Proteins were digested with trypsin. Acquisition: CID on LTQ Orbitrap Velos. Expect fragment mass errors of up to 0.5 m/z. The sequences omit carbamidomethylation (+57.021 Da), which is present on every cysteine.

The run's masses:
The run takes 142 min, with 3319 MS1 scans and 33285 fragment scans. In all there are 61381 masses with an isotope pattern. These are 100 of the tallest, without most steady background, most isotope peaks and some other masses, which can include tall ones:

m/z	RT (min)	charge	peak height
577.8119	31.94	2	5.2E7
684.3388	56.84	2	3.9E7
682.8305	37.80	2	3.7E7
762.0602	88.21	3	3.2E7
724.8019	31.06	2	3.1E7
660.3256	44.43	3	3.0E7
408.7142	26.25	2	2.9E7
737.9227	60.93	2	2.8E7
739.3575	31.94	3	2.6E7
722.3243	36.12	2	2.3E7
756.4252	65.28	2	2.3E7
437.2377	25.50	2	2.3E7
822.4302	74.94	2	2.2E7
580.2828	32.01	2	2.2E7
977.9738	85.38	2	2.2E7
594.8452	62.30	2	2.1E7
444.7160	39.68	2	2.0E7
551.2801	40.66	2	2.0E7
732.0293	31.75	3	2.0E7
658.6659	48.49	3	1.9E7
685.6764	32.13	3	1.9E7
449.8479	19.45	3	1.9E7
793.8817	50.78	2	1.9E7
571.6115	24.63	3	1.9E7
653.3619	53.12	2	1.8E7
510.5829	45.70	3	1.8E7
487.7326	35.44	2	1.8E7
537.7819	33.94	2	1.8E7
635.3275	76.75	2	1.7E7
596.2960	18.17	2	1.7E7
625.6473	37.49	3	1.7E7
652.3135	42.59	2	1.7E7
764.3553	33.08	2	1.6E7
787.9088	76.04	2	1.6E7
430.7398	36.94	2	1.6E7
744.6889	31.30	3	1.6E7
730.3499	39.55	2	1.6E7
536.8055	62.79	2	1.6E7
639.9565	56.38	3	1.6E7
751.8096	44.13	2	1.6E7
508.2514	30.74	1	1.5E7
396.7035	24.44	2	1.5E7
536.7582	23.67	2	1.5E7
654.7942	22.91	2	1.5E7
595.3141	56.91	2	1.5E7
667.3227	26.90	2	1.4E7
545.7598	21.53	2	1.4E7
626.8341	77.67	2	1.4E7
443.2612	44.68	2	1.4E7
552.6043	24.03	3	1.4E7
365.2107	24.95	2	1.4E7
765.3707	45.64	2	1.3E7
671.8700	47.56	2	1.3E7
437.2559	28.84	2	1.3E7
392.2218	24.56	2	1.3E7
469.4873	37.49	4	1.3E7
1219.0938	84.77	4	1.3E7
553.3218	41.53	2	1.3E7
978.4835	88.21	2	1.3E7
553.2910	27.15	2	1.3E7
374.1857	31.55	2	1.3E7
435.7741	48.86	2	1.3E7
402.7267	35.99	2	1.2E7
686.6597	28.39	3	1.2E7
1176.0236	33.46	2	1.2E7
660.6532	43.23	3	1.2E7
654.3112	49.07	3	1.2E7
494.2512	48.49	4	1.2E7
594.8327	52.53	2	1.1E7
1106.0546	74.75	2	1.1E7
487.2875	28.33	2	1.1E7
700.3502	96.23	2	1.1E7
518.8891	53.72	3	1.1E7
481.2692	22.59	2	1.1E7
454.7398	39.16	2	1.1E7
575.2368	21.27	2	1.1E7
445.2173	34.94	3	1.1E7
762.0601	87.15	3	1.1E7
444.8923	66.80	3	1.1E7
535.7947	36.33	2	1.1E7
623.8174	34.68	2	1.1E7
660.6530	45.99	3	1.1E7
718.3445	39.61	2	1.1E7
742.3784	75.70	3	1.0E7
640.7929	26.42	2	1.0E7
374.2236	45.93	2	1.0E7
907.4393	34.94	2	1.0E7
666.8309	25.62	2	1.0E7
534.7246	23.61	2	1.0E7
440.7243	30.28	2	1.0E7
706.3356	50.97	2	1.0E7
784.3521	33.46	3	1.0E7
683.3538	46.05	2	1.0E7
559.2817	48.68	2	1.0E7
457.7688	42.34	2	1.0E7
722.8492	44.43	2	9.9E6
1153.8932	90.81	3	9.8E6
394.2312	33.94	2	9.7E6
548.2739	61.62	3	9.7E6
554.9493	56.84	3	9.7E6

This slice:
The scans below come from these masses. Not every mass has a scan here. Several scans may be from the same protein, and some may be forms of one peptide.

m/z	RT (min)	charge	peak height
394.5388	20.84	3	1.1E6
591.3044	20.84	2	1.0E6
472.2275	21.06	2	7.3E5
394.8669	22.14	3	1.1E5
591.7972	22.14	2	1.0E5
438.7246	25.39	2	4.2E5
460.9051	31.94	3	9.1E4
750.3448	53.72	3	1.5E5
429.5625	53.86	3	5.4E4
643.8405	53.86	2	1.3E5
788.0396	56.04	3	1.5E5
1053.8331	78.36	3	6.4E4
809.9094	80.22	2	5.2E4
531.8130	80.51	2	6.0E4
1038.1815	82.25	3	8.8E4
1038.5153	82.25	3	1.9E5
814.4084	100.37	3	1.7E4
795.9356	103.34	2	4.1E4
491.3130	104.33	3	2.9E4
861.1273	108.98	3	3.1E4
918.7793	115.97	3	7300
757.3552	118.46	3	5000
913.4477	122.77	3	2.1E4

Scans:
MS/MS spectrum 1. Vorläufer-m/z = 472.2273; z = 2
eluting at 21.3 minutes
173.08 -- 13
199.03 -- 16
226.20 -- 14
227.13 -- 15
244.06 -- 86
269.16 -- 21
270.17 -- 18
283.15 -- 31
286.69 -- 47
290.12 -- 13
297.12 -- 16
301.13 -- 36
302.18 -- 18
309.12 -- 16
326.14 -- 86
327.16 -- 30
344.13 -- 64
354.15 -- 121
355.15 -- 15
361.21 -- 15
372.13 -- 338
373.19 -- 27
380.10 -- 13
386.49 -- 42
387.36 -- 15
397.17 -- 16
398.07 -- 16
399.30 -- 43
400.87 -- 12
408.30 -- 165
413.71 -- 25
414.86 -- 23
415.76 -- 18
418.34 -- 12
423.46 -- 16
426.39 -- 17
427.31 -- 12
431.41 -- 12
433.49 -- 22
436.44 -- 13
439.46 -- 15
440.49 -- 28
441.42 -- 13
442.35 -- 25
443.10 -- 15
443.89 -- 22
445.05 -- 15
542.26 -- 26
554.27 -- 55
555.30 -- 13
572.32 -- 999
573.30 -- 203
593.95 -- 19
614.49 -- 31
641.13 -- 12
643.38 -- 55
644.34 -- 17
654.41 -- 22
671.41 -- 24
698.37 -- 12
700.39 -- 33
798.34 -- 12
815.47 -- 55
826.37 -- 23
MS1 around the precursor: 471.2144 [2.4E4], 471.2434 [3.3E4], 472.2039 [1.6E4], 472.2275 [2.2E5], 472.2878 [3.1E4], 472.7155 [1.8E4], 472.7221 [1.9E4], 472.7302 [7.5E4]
Labelled peaks:
- 572.32: y6+
- 372.13: b5+
- 573.30: y6+ M+1
- 408.30: y9++
- 354.15: b5-H2O+
- 244.06: b3+
- 344.13: a5+
- 554.27: y6-H2O+
- 643.38: y7+
- 815.47: y9+
- 286.69: y6++
- 301.13: b4+
- 700.39: y8+
- 283.15: b4-H2O+
- 373.19: b5+ M+1
- 826.37: b10+
- 443.89: y10++
- 654.41: b8+
- 644.34: y7+ M+1
- 355.15: b5-H2O+ M+1
Candidate: GADGAPGKDGV (prob. 99%)

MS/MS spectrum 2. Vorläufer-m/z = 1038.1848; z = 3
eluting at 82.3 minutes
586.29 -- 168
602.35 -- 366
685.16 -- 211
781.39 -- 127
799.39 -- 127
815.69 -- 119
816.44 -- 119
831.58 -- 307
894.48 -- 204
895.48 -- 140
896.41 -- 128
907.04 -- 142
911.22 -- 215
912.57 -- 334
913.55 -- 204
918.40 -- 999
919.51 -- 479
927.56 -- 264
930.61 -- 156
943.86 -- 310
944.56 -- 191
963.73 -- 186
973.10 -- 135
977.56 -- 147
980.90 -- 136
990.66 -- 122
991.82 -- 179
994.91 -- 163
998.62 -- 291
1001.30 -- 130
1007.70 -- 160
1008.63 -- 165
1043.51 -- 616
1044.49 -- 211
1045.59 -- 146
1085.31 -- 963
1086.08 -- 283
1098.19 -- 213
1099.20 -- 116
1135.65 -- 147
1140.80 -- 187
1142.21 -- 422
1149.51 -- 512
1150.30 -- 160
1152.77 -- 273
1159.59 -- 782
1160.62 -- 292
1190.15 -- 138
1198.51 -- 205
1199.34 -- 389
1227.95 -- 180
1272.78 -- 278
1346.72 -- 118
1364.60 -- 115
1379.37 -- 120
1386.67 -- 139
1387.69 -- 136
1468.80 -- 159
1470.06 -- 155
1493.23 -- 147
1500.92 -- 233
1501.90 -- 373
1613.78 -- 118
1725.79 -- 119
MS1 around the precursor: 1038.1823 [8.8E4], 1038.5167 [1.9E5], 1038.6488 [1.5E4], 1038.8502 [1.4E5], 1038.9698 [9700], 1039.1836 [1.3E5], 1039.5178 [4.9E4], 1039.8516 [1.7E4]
Labelled peaks:
- 918.40: y8+
- 1085.31: y20++
- 1159.59: y10+
- 1043.51: b9+
- 1149.51: y21++
- 919.51: y8+ M+1
- 602.35: y5+
- 943.86: y17++
- 831.58: y7+
- 1160.62: y10+ M+1
- 1272.78: y11+
- 1098.19: b20++
- 1044.49: b9+ M+1
- 1198.51: y22++ or b22++
- 944.56: b8+
- 1470.06: b27++
- 977.56: b18++
- 1386.67: y12+
- 1387.69: y12+ M+1
- 799.39: b7-NH3+
Candidate: ISWNSEVQVPSGSLQNNIQLSNDQEVAR (prob. 90%)

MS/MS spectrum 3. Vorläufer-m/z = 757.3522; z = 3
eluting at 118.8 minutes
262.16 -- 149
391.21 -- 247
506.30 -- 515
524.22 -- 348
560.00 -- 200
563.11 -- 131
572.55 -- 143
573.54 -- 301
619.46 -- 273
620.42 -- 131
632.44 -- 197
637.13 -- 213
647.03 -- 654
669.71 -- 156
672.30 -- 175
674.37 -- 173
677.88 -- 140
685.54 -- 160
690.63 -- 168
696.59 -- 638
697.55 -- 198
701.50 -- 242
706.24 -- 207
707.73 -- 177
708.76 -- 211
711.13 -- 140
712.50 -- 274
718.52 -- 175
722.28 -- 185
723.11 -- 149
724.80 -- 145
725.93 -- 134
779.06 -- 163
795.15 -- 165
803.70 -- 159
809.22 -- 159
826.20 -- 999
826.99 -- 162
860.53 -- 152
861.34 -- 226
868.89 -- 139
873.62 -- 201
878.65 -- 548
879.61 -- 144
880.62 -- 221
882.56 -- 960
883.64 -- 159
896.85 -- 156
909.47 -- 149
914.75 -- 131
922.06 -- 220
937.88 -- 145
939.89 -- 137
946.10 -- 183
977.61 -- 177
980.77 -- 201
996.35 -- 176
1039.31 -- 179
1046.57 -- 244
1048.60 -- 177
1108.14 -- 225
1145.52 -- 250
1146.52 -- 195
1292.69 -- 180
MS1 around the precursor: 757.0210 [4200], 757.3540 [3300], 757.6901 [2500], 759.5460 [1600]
Labelled peaks:
- 826.20: b14++
- 882.56: b15++
- 647.03: b11++
- 696.59: b12++
- 878.65: y7+
- 506.30: y4+
- 524.22: b9++
- 573.54: b10++
- 619.46: y5+
- 1145.52: b10+
- 391.21: y3+
- 1046.57: b9+
- 873.62: b15-H2O++
- 1146.52: b10+ M+1
- 1292.69: b11+
- 977.61: y8+
- 672.30: b6-NH3+
- 860.53: y7-H2O+
- 262.16: y2+
- 879.61: y7+ M+1
- 939.89: b16++
- 563.11: y9++
- 620.42: y5+ M+1
Candidate: LQGM[Oxidation]ENLEDVFVQMLDESR as its M+1 isotope (prob. 75%) / LQGM[Oxidation]EN[Deamidated]LEDVFVQMLDESR (prob. 10%)

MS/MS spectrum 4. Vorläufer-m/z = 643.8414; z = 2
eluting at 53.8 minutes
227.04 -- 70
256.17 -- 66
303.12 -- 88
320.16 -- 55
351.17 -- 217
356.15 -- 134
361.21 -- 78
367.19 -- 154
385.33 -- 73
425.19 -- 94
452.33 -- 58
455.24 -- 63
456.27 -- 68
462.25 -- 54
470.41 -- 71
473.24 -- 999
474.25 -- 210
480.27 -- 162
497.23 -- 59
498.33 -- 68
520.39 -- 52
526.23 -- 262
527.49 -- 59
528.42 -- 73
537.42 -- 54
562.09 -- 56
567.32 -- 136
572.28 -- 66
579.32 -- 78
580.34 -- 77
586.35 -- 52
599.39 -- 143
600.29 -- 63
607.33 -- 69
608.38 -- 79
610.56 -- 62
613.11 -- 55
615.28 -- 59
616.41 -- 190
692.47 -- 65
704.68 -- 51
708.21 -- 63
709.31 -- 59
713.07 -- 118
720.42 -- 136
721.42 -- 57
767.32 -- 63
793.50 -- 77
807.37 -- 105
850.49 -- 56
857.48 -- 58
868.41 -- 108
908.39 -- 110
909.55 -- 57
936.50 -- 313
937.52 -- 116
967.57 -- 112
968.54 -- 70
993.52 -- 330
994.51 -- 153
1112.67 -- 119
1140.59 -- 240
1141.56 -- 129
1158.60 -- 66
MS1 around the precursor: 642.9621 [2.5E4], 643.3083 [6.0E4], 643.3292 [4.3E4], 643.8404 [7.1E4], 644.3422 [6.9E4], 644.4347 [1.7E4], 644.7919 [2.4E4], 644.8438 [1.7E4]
Labelled peaks:
- 993.52: b9+
- 936.50: b8+
- 1140.59: b10+
- 351.17: y3+
- 480.27: y4+
- 994.51: b9+ M+1
- 567.32: y5+
- 720.42: b6+
- 1141.56: b10+ M+1
- 937.52: b8+ M+1
- 967.57: y9+
- 868.41: y8+
- 807.37: b7+
- 303.12: b2-NH3+
- 579.32: a5+
- 968.54: y9+ M+1
- 607.33: b5+
- 692.47: a6+
- 767.32: y7+
- 721.42: b6+ M+1
- 850.49: y8-H2O+
- 320.16: b2+
- 462.25: y4-H2O+
- 520.39: b4+
Candidate: YRVTSLSEGFK (prob. 99%)

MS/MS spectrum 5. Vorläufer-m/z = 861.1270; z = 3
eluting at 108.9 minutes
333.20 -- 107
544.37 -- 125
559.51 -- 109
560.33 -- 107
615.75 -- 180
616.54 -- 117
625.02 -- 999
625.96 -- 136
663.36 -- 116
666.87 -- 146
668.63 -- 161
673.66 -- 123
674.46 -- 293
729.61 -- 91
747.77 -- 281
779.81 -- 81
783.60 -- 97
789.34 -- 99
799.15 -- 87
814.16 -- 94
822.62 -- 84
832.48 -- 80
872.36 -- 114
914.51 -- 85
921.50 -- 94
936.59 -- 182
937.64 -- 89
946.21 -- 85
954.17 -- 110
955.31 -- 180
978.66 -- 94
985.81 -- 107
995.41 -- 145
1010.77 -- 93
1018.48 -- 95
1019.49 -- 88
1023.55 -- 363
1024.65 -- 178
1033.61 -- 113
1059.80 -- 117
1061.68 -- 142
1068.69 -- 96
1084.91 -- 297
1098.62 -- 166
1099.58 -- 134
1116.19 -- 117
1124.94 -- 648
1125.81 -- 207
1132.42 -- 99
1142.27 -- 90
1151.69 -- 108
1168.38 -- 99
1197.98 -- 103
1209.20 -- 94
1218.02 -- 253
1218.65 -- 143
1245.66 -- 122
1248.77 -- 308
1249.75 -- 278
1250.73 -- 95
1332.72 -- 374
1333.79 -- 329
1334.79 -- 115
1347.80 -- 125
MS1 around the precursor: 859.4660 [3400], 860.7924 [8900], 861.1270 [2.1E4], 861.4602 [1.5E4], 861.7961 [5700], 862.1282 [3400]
Labelled peaks:
- 625.02: y11++
- 1124.94: b20++
- 1332.72: b12+
- 1023.55: y9+
- 1333.79: b12+ M+1
- 1248.77: y11+
- 1084.91: y19++
- 674.46: y6+
- 1249.75: y11+ M+1
- 1218.02: b22++
- 936.59: y8+
- 955.31: y17++
- 1024.65: y9+ M+1
- 1098.62: b10+
- 668.63: y12++
- 666.87: b12++
- 1099.58: b10+ M+1
- 544.37: b5+
- 1245.66: b11+
- 954.17: b17++
- 559.51: y5+
- 1151.69: y10+
- 333.20: y3+
- 1197.98: y21++
- 1168.38: b21++
- 937.64: y8+ M+1
Candidate: SVLLMKPEAEFSPQSVYN[Deamidated]LLSVK as its M+1 isotope (prob. 85%)

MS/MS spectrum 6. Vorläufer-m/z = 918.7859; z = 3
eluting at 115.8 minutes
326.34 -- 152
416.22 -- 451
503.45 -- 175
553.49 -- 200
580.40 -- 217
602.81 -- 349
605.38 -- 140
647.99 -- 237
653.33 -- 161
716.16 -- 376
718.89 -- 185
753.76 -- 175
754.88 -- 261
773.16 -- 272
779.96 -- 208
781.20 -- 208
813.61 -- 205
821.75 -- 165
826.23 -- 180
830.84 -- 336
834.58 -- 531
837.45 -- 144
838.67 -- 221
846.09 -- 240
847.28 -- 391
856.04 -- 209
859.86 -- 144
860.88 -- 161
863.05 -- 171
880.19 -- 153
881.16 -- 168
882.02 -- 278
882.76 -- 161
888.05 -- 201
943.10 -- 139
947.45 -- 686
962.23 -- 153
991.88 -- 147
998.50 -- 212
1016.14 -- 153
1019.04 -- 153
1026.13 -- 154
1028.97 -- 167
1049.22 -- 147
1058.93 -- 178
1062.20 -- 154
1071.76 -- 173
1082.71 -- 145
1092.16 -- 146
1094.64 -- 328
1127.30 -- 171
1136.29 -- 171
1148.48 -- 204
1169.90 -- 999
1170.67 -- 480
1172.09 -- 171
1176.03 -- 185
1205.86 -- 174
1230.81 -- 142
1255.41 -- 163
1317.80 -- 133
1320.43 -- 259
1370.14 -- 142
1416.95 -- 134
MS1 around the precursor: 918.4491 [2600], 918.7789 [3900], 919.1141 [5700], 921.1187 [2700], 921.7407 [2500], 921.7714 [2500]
Labelled peaks:
- 1169.90: b20++
- 947.45: y9+
- 834.58: y8+
- 416.22: y4+
- 716.16: b12++
- 602.81: b10++
- 830.84: b14++
- 1094.64: y10+
- 779.96: b13++
- 553.49: b9++
- 718.89: y13++
- 503.45: y5+
- 1317.80: b11+
Candidate: M[Oxidation]ELSDEVREVLLQTFLDDTSPGDK as its M+1 isotope (prob. 85%)

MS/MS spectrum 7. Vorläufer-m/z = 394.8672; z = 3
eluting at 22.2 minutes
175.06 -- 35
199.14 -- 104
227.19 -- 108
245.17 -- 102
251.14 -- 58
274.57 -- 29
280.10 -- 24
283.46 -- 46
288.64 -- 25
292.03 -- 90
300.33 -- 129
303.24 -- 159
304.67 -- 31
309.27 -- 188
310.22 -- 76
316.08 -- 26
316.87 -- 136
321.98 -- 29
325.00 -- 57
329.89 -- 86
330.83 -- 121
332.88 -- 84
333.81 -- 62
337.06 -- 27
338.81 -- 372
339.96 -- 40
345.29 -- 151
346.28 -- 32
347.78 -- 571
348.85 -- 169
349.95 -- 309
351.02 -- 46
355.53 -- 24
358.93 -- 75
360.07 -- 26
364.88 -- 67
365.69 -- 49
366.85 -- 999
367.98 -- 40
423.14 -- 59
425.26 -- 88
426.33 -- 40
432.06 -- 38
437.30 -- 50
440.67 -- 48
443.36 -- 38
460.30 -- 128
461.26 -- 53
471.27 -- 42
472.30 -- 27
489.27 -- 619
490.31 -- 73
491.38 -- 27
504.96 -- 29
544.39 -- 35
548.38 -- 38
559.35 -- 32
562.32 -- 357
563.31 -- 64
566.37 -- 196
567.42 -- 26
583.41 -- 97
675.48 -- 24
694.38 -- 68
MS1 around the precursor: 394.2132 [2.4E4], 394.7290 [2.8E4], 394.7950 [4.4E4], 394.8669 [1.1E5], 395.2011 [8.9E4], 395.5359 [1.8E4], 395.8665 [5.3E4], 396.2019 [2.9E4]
Labelled peaks:
- 489.27: y4+
- 347.78: b6++
- 338.81: b6-H2O++
- 566.37: b5+
- 309.27: y5++
- 303.24: y2+
- 245.17: y4++
- 490.31: y4+ M+1
- 694.38: b6+
- 251.14: b2+
- 437.30: b4+
- 175.06: y1+
- 567.42: b5+ M+1
Candidate: LHVSEQN[Deamidated]AQR (prob. 90%)

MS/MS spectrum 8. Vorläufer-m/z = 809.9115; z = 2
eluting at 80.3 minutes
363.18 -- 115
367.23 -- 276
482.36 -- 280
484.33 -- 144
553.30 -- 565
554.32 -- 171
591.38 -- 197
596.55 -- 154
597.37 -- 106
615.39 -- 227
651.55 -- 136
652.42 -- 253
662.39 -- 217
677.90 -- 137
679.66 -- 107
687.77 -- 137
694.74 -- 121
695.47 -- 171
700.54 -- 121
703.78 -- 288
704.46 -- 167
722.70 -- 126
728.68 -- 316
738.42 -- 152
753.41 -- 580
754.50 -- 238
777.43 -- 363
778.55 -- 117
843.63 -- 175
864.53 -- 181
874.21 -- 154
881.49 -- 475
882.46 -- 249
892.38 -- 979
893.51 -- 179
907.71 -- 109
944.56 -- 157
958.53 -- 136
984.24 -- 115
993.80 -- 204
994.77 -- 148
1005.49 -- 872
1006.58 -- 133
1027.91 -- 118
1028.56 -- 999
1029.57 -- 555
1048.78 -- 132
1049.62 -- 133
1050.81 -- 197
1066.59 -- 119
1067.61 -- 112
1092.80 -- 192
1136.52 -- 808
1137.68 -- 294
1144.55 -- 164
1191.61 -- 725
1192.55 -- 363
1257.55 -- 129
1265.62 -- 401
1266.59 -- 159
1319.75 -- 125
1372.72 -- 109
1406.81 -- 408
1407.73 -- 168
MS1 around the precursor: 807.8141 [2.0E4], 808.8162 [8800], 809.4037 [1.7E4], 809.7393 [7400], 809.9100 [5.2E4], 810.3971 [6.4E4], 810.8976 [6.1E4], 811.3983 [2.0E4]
Labelled peaks:
- 1028.56: y9+
- 1191.61: y10+
- 753.41: y7+
- 553.30: y5+
- 1029.57: y9+ M+1
- 881.49: y8+
- 1406.81: y12+
- 1192.55: y10+ M+1
- 482.36: y4+
- 367.23: y3+
- 652.42: y6+
- 882.46: y8+ M+1
- 754.50: y7+ M+1
- 591.38: b5+
- 554.32: y5+ M+1
- 1407.73: y12+ M+1
- 596.55: y10++
- 738.42: b6+
- 1049.62: b9-NH3+
- 1319.75: y11+
- 1066.59: b9+
Candidate: LVSQYFQTVADYGK (prob. 99%)

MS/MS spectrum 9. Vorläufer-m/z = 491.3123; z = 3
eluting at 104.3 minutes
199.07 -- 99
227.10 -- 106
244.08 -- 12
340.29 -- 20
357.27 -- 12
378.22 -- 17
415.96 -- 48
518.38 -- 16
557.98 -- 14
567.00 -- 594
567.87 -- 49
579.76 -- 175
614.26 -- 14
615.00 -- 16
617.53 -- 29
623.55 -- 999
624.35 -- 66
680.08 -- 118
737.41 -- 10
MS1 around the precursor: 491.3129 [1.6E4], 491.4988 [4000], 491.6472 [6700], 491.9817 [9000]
Labelled peaks:
- 623.55: y11++
- 567.00: y10++
- 680.08: y12++
- 227.10: b2+ or y2-NH3+
- 199.07: a2+
- 415.96: y11+++
Candidate: LLLPSLLDLHLPK (prob. 99%)

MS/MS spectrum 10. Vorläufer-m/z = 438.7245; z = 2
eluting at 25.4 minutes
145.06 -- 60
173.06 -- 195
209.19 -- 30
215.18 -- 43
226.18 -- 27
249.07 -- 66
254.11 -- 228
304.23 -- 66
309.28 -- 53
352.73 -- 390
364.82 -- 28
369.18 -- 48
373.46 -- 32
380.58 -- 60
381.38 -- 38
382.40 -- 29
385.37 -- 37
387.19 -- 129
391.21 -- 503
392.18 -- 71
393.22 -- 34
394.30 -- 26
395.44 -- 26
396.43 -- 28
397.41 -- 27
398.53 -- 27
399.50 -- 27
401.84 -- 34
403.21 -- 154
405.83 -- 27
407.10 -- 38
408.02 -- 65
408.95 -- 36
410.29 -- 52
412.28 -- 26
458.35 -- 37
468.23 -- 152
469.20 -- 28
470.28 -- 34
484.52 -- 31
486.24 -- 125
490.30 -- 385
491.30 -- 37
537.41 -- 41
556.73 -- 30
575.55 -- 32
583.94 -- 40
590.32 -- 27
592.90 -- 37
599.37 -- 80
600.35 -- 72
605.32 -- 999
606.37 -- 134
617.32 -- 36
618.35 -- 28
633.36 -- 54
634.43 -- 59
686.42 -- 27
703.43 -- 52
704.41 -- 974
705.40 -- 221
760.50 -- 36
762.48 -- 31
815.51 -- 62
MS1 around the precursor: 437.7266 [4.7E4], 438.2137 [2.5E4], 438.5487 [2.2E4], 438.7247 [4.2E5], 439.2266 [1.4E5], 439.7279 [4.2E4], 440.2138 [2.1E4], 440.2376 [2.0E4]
Labelled peaks:
- 605.32: y5+
- 704.41: y6+
- 391.21: y3+
- 352.73: y6++
- 490.30: y4+
- 254.11: b3-H2O+
- 705.40: y6+ M+1
- 173.06: b2+
- 403.21: y7++
- 468.23: b5-H2O+
- 606.37: y5+ M+1
- 387.19: b4+
- 486.24: b5+
- 392.18: y3+ M+1
- 304.23: y2+
- 145.06: a2+
- 369.18: b4-H2O+
- 491.30: y4+ M+1
- 469.20: b5-H2O+ M+1
- 686.42: y6-H2O+
Candidate: ATVDVSER (prob. 99%)

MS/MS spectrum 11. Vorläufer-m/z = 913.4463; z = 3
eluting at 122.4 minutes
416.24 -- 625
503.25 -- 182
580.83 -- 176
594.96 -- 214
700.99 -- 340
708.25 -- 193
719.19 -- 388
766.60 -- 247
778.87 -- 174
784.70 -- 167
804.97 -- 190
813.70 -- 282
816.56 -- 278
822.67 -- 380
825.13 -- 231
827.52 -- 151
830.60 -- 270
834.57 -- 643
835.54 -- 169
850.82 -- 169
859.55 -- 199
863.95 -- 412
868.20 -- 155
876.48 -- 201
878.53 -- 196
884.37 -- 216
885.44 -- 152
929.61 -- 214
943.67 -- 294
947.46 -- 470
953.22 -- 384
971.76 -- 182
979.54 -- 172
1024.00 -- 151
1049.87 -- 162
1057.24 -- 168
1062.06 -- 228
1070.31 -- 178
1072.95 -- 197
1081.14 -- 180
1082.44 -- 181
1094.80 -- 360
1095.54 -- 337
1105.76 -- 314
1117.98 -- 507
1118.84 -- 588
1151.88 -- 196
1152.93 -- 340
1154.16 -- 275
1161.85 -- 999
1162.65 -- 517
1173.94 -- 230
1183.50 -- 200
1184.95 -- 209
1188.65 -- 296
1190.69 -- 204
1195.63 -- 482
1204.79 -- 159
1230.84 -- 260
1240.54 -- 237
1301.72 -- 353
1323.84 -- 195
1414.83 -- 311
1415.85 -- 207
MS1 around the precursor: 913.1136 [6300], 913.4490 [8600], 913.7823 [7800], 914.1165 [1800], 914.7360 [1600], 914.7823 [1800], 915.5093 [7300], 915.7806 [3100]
Labelled peaks:
- 1161.85: b20++
- 834.57: y8+
- 416.24: y4+
- 1117.98: b19++
- 1195.63: y11+
- 947.46: y9+
- 719.19: y13++
- 822.67: b14++
- 1301.72: b11+
- 1414.83: b12+
- 1188.65: b10+
- 943.67: b16-H2O++
- 813.70: b14-H2O++
- 766.60: y14-H2O++
- 825.13: y15++
- 594.96: b10++
- 1415.85: b12+ M+1
- 708.25: b12++
- 503.25: y5+
- 835.54: y8+ M+1
Candidate: MELSDEVREVLLQTFLDDTSPGDK as its M+1 isotope (prob. 98%)

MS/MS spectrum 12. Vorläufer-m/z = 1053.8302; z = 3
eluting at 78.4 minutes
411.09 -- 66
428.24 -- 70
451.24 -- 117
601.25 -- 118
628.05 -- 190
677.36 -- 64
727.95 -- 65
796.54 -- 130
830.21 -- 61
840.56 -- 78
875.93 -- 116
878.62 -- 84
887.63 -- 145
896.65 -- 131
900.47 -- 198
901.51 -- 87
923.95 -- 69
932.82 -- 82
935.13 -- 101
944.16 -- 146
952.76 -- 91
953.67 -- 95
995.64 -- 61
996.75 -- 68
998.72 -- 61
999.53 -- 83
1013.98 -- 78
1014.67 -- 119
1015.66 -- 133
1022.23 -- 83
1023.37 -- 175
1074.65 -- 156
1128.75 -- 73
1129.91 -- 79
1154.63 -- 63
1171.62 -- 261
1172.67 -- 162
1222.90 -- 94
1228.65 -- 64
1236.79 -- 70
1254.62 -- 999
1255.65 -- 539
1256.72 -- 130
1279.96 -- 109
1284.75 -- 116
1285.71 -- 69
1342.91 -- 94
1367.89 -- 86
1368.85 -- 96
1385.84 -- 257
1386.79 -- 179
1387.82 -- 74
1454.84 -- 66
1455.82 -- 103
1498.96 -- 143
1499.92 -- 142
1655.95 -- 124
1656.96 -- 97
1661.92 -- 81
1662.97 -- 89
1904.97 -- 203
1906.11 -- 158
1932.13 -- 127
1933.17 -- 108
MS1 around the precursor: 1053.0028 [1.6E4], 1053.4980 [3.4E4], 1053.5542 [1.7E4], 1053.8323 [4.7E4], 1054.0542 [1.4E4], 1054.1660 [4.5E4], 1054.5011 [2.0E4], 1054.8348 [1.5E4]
Labelled peaks:
- 1254.62: y12+
- 1255.65: y12+ M+1
- 1904.97: b19+
- 900.47: y8+
- 628.05: y12++
- 1906.11: b19+ M+1
- 944.16: b19-H2O++
- 887.63: b18-H2O++
- 896.65: b18++
- 796.54: b16++
- 601.25: y5+
- 1279.96: b26++
- 1222.90: b25++
- 952.76: b19++
- 901.51: y8+ M+1
- 1367.89: y13+
- 999.53: y9+
- 1129.91: b23++
- 1236.79: y12-H2O+
- 1454.84: y14+
- 727.95: y14++
- 1228.65: b13-H2O+
Candidate: LSSEESSSGSSHAVMDISLPTGVNANPEDLK as its M+1 isotope (prob. 85%)

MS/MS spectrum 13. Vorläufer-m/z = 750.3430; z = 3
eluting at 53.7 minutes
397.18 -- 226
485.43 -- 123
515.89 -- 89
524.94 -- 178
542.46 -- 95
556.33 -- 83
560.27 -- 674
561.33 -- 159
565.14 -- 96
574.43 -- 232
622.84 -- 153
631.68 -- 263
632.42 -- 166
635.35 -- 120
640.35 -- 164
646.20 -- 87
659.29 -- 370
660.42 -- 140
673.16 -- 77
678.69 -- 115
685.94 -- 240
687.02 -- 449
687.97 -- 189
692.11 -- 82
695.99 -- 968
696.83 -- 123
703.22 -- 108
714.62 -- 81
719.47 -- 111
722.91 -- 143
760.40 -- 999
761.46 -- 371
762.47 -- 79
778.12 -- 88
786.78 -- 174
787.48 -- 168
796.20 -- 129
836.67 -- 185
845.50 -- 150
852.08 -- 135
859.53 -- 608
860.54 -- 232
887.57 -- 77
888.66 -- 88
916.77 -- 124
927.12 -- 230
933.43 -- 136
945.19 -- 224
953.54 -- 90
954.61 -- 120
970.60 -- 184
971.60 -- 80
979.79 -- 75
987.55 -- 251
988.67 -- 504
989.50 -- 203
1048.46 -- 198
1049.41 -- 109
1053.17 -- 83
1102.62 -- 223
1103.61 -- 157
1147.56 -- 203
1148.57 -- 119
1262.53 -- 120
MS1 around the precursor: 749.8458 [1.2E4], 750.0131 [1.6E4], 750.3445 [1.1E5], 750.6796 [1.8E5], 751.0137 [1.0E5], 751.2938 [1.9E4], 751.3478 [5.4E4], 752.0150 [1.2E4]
Labelled peaks:
- 760.40: y6+
- 695.99: b13++
- 560.27: y4+
- 859.53: y7+
- 988.67: y17++
- 687.02: b13-H2O++
- 761.46: y6+ M+1
- 659.29: y5+
- 987.55: y8+
- 574.43: b11++
- 860.54: y7+ M+1
- 927.12: b17++
- 397.18: y3+
- 945.19: y16++
- 1102.62: y9+
- 1147.56: b11+
- 1048.46: b10+
- 524.94: b10++
- 561.33: y4+ M+1
- 1103.61: y9+ M+1
- 622.84: b12-H2O++
- 845.50: b16++
- 660.42: y5+ M+1
- 933.43: b9+
- 852.08: y14++
- 796.20: b15++
- 916.77: y15++
- 1262.53: b12+
- 1148.57: b11+ M+1
- 1049.41: b10+ M+1
- 515.89: b10-H2O++
- 1053.17: y18++
Candidate: SGESGERTEDVDQVTVYSYK (prob. 99%)

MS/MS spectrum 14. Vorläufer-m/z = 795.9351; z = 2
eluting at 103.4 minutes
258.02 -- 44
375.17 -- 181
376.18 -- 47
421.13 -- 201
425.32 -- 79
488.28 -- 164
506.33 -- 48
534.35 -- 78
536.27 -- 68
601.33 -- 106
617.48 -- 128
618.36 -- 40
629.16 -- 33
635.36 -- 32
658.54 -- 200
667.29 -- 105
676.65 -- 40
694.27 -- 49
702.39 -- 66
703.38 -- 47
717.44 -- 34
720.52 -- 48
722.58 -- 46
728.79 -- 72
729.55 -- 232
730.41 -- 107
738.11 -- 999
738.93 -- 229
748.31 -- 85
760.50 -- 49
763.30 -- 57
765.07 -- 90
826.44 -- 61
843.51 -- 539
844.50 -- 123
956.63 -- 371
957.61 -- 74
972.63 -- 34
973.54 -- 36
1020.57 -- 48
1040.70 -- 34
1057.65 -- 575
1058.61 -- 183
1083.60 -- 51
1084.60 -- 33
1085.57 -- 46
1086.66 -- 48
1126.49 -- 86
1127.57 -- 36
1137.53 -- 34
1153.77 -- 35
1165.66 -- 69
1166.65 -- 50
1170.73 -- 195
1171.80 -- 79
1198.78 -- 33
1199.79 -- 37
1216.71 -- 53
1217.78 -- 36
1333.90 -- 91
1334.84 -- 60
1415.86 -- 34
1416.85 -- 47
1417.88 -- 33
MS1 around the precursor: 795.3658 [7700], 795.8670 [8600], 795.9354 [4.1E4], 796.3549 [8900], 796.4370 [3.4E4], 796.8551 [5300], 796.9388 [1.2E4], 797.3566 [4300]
Labelled peaks:
- 1057.65: y9+
- 843.51: y7+
- 956.63: y8+
- 729.55: y6+
- 421.13: b3+
- 658.54: y11-H2O++
- 1170.73: y10+
- 1058.61: y9+ M+1
- 375.17: y3+
- 488.28: y4+
- 617.48: b5-H2O+
- 601.33: y5+
- 667.29: y11++
- 1333.90: y11+
- 748.31: b6+
- 1171.80: y10+ M+1
- 534.35: b4+
- 957.61: y8+ M+1
- 826.44: y7-NH3+
- 1334.84: y11+ M+1
- 1216.71: b10+
- 720.52: a6+
- 506.33: a4+
- 1086.66: b9-NH3+
- 1416.85: b12+
- 376.18: y3+ M+1
- 1085.57: b9-H2O+
- 258.02: b2+
- 618.36: b5-H2O+ M+1
- 1199.79: b10-NH3+
- 973.54: b8-NH3+
- 1217.78: b10+ M+1
- 1153.77: y10-NH3+
- 972.63: b8-H2O+
- 1040.70: y9-NH3+
- 1198.78: b10-H2O+
- 1417.88: b12+ M+1
- 635.36: b5+
Candidate: WAYLTINQLLAER (prob. 99%)

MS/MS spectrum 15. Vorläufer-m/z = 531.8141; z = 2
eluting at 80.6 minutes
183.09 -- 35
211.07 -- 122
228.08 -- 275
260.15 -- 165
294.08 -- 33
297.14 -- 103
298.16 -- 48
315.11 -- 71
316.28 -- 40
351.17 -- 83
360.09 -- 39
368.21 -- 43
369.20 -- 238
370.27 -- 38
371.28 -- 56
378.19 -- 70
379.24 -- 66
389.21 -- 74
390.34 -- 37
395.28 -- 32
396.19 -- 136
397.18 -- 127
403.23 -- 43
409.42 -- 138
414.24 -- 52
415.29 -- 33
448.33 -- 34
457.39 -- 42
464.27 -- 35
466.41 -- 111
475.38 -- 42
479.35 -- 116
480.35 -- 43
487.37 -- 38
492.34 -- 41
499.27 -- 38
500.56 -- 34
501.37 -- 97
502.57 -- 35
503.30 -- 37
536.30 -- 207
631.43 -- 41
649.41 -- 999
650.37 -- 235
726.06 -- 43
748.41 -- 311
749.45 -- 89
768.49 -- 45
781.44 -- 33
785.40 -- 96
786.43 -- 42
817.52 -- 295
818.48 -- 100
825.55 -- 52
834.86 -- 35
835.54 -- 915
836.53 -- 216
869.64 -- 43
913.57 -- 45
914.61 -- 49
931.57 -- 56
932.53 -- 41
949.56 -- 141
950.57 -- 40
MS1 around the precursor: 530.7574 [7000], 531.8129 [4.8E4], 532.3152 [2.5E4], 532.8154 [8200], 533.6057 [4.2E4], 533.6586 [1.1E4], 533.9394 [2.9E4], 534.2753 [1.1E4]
Labelled peaks:
- 649.41: y5+
- 835.54: y7+
- 748.41: y6+
- 817.52: y7-H2O+
- 228.08: b2+
- 650.37: y5+ M+1
- 836.53: y7+ M+1
- 536.30: y4+
- 260.15: y2+
- 949.56: y8+
- 409.42: y7-H2O++
- 396.19: b4-H2O+
- 211.07: b2-NH3+
- 466.41: y8-H2O++
- 297.14: b3-H2O+
- 785.40: b7-H2O+
- 749.45: y6+ M+1
- 389.21: y3+
- 315.11: b3+
- 931.57: y8-H2O+
- 371.28: y3-H2O+
- 414.24: b4+
- 631.43: y5-H2O+
- 950.57: y8+ M+1
- 499.27: a5+
Candidate: LNSVLFELK (prob. 99%)

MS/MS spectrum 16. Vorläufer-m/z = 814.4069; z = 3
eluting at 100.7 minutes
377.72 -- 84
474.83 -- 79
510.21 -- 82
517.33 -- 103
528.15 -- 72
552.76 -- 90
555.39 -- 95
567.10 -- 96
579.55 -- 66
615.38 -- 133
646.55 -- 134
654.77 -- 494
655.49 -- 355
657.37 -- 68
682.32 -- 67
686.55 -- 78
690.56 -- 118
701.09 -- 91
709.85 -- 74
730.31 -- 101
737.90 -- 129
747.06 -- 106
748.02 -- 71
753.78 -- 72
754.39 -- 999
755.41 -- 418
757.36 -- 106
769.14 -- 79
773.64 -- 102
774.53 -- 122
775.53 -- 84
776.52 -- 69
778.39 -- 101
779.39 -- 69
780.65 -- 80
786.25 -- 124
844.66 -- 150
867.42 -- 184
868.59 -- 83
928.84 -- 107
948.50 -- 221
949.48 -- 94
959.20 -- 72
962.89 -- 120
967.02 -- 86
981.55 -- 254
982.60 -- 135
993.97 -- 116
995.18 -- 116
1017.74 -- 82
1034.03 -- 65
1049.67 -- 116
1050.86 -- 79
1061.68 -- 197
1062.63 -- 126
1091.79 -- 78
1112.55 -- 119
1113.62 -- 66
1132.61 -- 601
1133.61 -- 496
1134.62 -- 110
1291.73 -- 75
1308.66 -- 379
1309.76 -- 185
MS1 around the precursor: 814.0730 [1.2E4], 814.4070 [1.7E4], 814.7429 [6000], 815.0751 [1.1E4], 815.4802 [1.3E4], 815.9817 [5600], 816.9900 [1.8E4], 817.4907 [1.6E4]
Labelled peaks:
- 754.39: y6+
- 1132.61: b10+
- 654.77: y11++
- 755.41: y6+ M+1
- 1308.66: y11+
- 981.55: y8+
- 948.50: b8+
- 1061.68: b9+
- 1309.76: y11+ M+1
- 867.42: y7+
- 982.60: y8+ M+1
- 615.38: b11++
- 1062.63: b9+ M+1
- 1112.55: y9+
- 690.56: y12++
- 747.06: y13++
- 517.33: b4-NH3+
- 778.39: b14-H2O++
- 730.31: b6+ or b13++
- 567.10: b10++
- 949.48: b8+ M+1
- 377.72: y6++
- 868.59: y7+ M+1
- 474.83: b8++
- 1291.73: y11-NH3+
- 528.15: y4+
- 657.37: y5+
- 1113.62: y9+ M+1
Candidate: DDRFPVAFLAPVMNLPEEHSR as its M+1 isotope (prob. 95%)

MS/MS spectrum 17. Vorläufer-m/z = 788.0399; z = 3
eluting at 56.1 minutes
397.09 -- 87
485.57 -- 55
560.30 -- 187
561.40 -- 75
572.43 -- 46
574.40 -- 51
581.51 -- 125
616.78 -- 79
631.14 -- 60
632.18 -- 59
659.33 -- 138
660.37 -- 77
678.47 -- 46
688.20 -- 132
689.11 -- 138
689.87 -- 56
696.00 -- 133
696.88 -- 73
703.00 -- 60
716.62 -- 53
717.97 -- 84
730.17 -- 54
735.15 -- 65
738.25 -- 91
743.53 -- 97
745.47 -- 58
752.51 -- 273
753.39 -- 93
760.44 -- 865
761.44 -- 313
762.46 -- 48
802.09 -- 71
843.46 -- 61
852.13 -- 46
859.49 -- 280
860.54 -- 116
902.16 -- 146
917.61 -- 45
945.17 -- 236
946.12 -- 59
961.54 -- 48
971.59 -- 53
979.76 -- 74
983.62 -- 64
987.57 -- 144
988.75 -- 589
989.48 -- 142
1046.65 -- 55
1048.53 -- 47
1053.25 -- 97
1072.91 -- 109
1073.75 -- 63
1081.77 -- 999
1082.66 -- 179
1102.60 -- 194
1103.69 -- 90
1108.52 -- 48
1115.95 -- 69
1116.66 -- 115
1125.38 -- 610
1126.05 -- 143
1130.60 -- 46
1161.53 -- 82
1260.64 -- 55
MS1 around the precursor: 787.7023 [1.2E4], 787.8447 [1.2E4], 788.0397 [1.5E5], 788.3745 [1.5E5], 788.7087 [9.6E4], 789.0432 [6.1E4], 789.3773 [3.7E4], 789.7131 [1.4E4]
Compared with scan 13, this peptide measures about 113.09 Da heavier. Recurring here: scan 13's y6+, y7+, y8+, y9+, y14++, y16++, y17++ and y18++. Moved by the same mass, divided by the ion's charge: scan 13's b9+ to 1046.65 (b10+ here), b10+ to 1161.53 (b11+ here), b10++ to 581.51 (b11++ here), b11+ to 1260.64 (b12+ here), b13++ to 752.51 (b14++ here).
Labelled peaks:
- 1081.77: y19++
- 760.44: y6+
- 1125.38: y20++
- 988.75: y17++
- 761.44: y6+ M+1
- 859.49: y7+
- 752.51: b14++
- 945.17: y16++
- 1102.60: y9+
- 560.30: y4+
- 902.16: b17++
- 987.57: y8+
- 659.33: y5+
- 688.20: b13++
- 581.51: b11++
- 860.54: y7+ M+1
- 1053.25: y18++
- 1103.69: y9+ M+1
- 1161.53: b11+
- 561.40: y4+ M+1
- 802.09: b15++
- 983.62: b18++
- 1260.64: b12+
- 1046.65: b10+
- 1108.52: b20++
- 852.13: y14++
- 917.61: b9+
Candidate: ISGESGERTEDVDQVTVYSYK (prob. 99%)

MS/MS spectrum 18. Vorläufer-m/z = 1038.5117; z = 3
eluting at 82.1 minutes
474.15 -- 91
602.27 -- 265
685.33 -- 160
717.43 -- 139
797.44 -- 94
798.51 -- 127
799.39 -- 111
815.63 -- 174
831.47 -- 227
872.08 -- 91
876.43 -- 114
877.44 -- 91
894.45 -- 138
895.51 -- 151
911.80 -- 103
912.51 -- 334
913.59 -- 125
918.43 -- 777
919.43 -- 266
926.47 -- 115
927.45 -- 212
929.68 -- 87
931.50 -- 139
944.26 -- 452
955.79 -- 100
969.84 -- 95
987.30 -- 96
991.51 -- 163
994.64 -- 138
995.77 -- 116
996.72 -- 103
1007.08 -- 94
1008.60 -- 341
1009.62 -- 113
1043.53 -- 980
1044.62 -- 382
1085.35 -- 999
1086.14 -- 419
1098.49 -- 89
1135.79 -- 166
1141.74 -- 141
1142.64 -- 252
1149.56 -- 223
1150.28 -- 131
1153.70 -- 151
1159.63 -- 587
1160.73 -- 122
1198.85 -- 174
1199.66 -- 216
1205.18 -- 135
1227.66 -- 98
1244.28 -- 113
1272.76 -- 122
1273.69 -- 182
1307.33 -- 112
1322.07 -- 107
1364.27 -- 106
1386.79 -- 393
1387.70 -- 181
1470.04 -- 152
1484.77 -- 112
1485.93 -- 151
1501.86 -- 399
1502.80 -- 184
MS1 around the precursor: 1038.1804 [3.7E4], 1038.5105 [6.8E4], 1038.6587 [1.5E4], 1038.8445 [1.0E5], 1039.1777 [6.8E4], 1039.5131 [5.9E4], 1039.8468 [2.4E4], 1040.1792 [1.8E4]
Against scan 2, the neutral mass is about 0.98 Da heavier. Shared peaks include scan 2's b20++, y5+, y7+, y8+, y10+, y11+, y20++ and y21++.
Labelled peaks:
- 1085.35: y20++
- 1043.53: b9+
- 918.43: y8+
- 1159.63: y10+
- 944.26: y17++ or b8+
- 1501.86: y13+
- 1044.62: b9+ M+1
- 912.51: b17-H2O++
- 919.43: y8+ M+1
- 602.27: y5+
- 831.47: y7+
- 1149.56: y21++
- 927.45: b8-NH3+
- 1502.80: y13+ M+1
- 815.63: y14++
- 717.43: y6+ or b6+
- 1160.73: y10+ M+1
- 1272.76: y11+
- 926.47: b8-H2O+
- 1484.77: b14+
- 1307.33: y24++
- 1364.27: y25++
- 1227.66: b11+
- 474.15: y4+
- 872.08: y15++
- 1098.49: b20++
Candidate: ISWNSEVQVPSGSLQNN[Deamidated]IQLSNDQEVAR (prob. 55%) / ISWNSEVQVPSGSLQN[Deamidated]NIQLSNDQEVAR (prob. 35%) / ISWNSEVQVPSGSLQNNIQ[Deamidated]LSNDQEVAR (prob. 5%)
The doubt is over which residue is modified.

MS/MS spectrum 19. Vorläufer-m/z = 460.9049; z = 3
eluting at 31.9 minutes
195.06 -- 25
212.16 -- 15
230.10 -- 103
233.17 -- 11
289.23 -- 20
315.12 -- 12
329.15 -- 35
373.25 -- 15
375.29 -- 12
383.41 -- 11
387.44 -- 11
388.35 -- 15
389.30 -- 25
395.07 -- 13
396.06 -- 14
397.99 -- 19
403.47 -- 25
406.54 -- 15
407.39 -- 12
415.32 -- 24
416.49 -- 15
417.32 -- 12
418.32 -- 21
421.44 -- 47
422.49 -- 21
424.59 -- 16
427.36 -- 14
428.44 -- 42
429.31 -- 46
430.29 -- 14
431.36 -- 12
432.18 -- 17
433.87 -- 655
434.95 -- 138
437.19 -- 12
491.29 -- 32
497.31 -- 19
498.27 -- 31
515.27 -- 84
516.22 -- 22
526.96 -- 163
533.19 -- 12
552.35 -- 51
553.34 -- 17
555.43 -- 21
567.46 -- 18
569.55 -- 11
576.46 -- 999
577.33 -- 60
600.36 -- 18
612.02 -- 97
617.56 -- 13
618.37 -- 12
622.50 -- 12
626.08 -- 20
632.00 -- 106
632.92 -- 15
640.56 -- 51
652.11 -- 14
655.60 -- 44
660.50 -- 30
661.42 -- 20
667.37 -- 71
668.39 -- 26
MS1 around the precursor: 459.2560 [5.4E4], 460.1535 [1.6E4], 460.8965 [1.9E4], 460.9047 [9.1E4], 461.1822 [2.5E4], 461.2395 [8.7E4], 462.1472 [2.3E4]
Labelled peaks:
- 576.46: y10++
- 433.87: y7++
- 526.96: y9++
- 230.10: b2+
- 515.27: b5+
- 667.37: y5+
- 552.35: y4+
- 640.56: y11++
- 329.15: b3+
- 491.29: y8++
- 498.27: b5-NH3+
- 668.39: y5+ M+1
- 389.30: y3+
- 415.32: b8++
- 516.22: b5+ M+1
- 553.34: y4+ M+1
Candidate: TQVADAKN[Deamidated]YIEK (prob. 99%)

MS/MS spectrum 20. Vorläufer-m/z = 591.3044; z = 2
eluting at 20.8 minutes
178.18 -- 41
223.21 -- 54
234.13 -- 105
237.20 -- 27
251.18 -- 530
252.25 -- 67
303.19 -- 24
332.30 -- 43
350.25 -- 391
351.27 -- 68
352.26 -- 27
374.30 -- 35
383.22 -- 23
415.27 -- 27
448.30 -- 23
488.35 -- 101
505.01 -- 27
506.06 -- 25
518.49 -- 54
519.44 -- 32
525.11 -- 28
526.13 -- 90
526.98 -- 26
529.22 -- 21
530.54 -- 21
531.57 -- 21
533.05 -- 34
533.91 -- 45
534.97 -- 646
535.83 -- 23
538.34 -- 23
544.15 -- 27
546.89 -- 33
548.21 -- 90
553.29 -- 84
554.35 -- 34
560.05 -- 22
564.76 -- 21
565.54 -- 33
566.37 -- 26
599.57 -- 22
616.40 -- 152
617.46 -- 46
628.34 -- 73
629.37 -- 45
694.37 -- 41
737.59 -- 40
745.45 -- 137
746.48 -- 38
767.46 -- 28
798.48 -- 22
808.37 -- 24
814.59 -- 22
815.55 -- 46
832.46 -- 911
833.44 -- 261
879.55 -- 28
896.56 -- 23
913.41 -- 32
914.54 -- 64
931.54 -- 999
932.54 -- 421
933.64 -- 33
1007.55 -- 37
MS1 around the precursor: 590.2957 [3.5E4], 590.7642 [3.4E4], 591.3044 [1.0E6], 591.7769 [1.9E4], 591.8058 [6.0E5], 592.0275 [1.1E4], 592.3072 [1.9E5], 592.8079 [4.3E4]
Relative to scan 7, this peptide measures about 0.99 Da lighter. The peaks in common include that scan's b2+, b5+, b6+ and y2+.
Labelled peaks:
- 931.54: y8+
- 832.46: y7+
- 534.97: y9++
- 251.18: b2+
- 932.54: y8+ M+1
- 350.25: b3+
- 833.44: y7+ M+1
- 616.40: y5+
- 745.45: y6+
- 234.13: b2-NH3+
- 488.35: y4+
- 548.21: b5-H2O+
- 351.27: b3+ M+1
- 914.54: y8-NH3+
- 223.21: a2+
- 617.46: y5+ M+1
- 332.30: b3-H2O+
- 694.37: b6+
- 746.48: y6+ M+1
- 1007.55: b9+
- 374.30: y3+
- 879.55: b8+
- 566.37: b5+
- 808.37: b7+
- 303.19: y2+
- 538.34: a5+
Candidate: LHVSEQNAQR (prob. 99%)

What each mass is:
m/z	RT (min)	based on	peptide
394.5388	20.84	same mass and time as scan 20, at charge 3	LHVSEQNAQR
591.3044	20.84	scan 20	LHVSEQNAQR
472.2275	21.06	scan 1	GADGAPGKDGV
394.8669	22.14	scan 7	LHVSEQN[Deamidated]AQR
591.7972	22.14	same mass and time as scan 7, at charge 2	LHVSEQN[Deamidated]AQR
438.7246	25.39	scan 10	ATVDVSER
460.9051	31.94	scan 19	TQVADAKN[Deamidated]YIEK
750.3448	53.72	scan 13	SGESGERTEDVDQVTVYSYK
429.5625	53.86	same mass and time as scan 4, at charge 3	YRVTSLSEGFK
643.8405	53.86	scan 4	YRVTSLSEGFK
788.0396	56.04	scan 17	ISGESGERTEDVDQVTVYSYK
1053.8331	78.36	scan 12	LSSEESSSGSSHAVMDISLPTGVNANPEDLK as its M+1 isotope
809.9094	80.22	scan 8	LVSQYFQTVADYGK
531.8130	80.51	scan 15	LNSVLFELK
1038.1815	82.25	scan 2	ISWNSEVQVPSGSLQNNIQLSNDQEVAR
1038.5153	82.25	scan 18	ISWNSEVQVPSGSLQNN[Deamidated]IQLSNDQEVAR (site uncertain)
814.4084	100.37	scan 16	DDRFPVAFLAPVMNLPEEHSR as its M+1 isotope
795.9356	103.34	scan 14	WAYLTINQLLAER
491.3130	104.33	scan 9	LLLPSLLDLHLPK
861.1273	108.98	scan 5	SVLLMKPEAEFSPQSVYN[Deamidated]LLSVK as its M+1 isotope
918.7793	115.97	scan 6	M[Oxidation]ELSDEVREVLLQTFLDDTSPGDK as its M+1 isotope
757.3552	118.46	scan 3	LQGM[Oxidation]ENLEDVFVQMLDESR as its M+1 isotope (modification uncertain)
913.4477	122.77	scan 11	MELSDEVREVLLQTFLDDTSPGDK as its M+1 isotope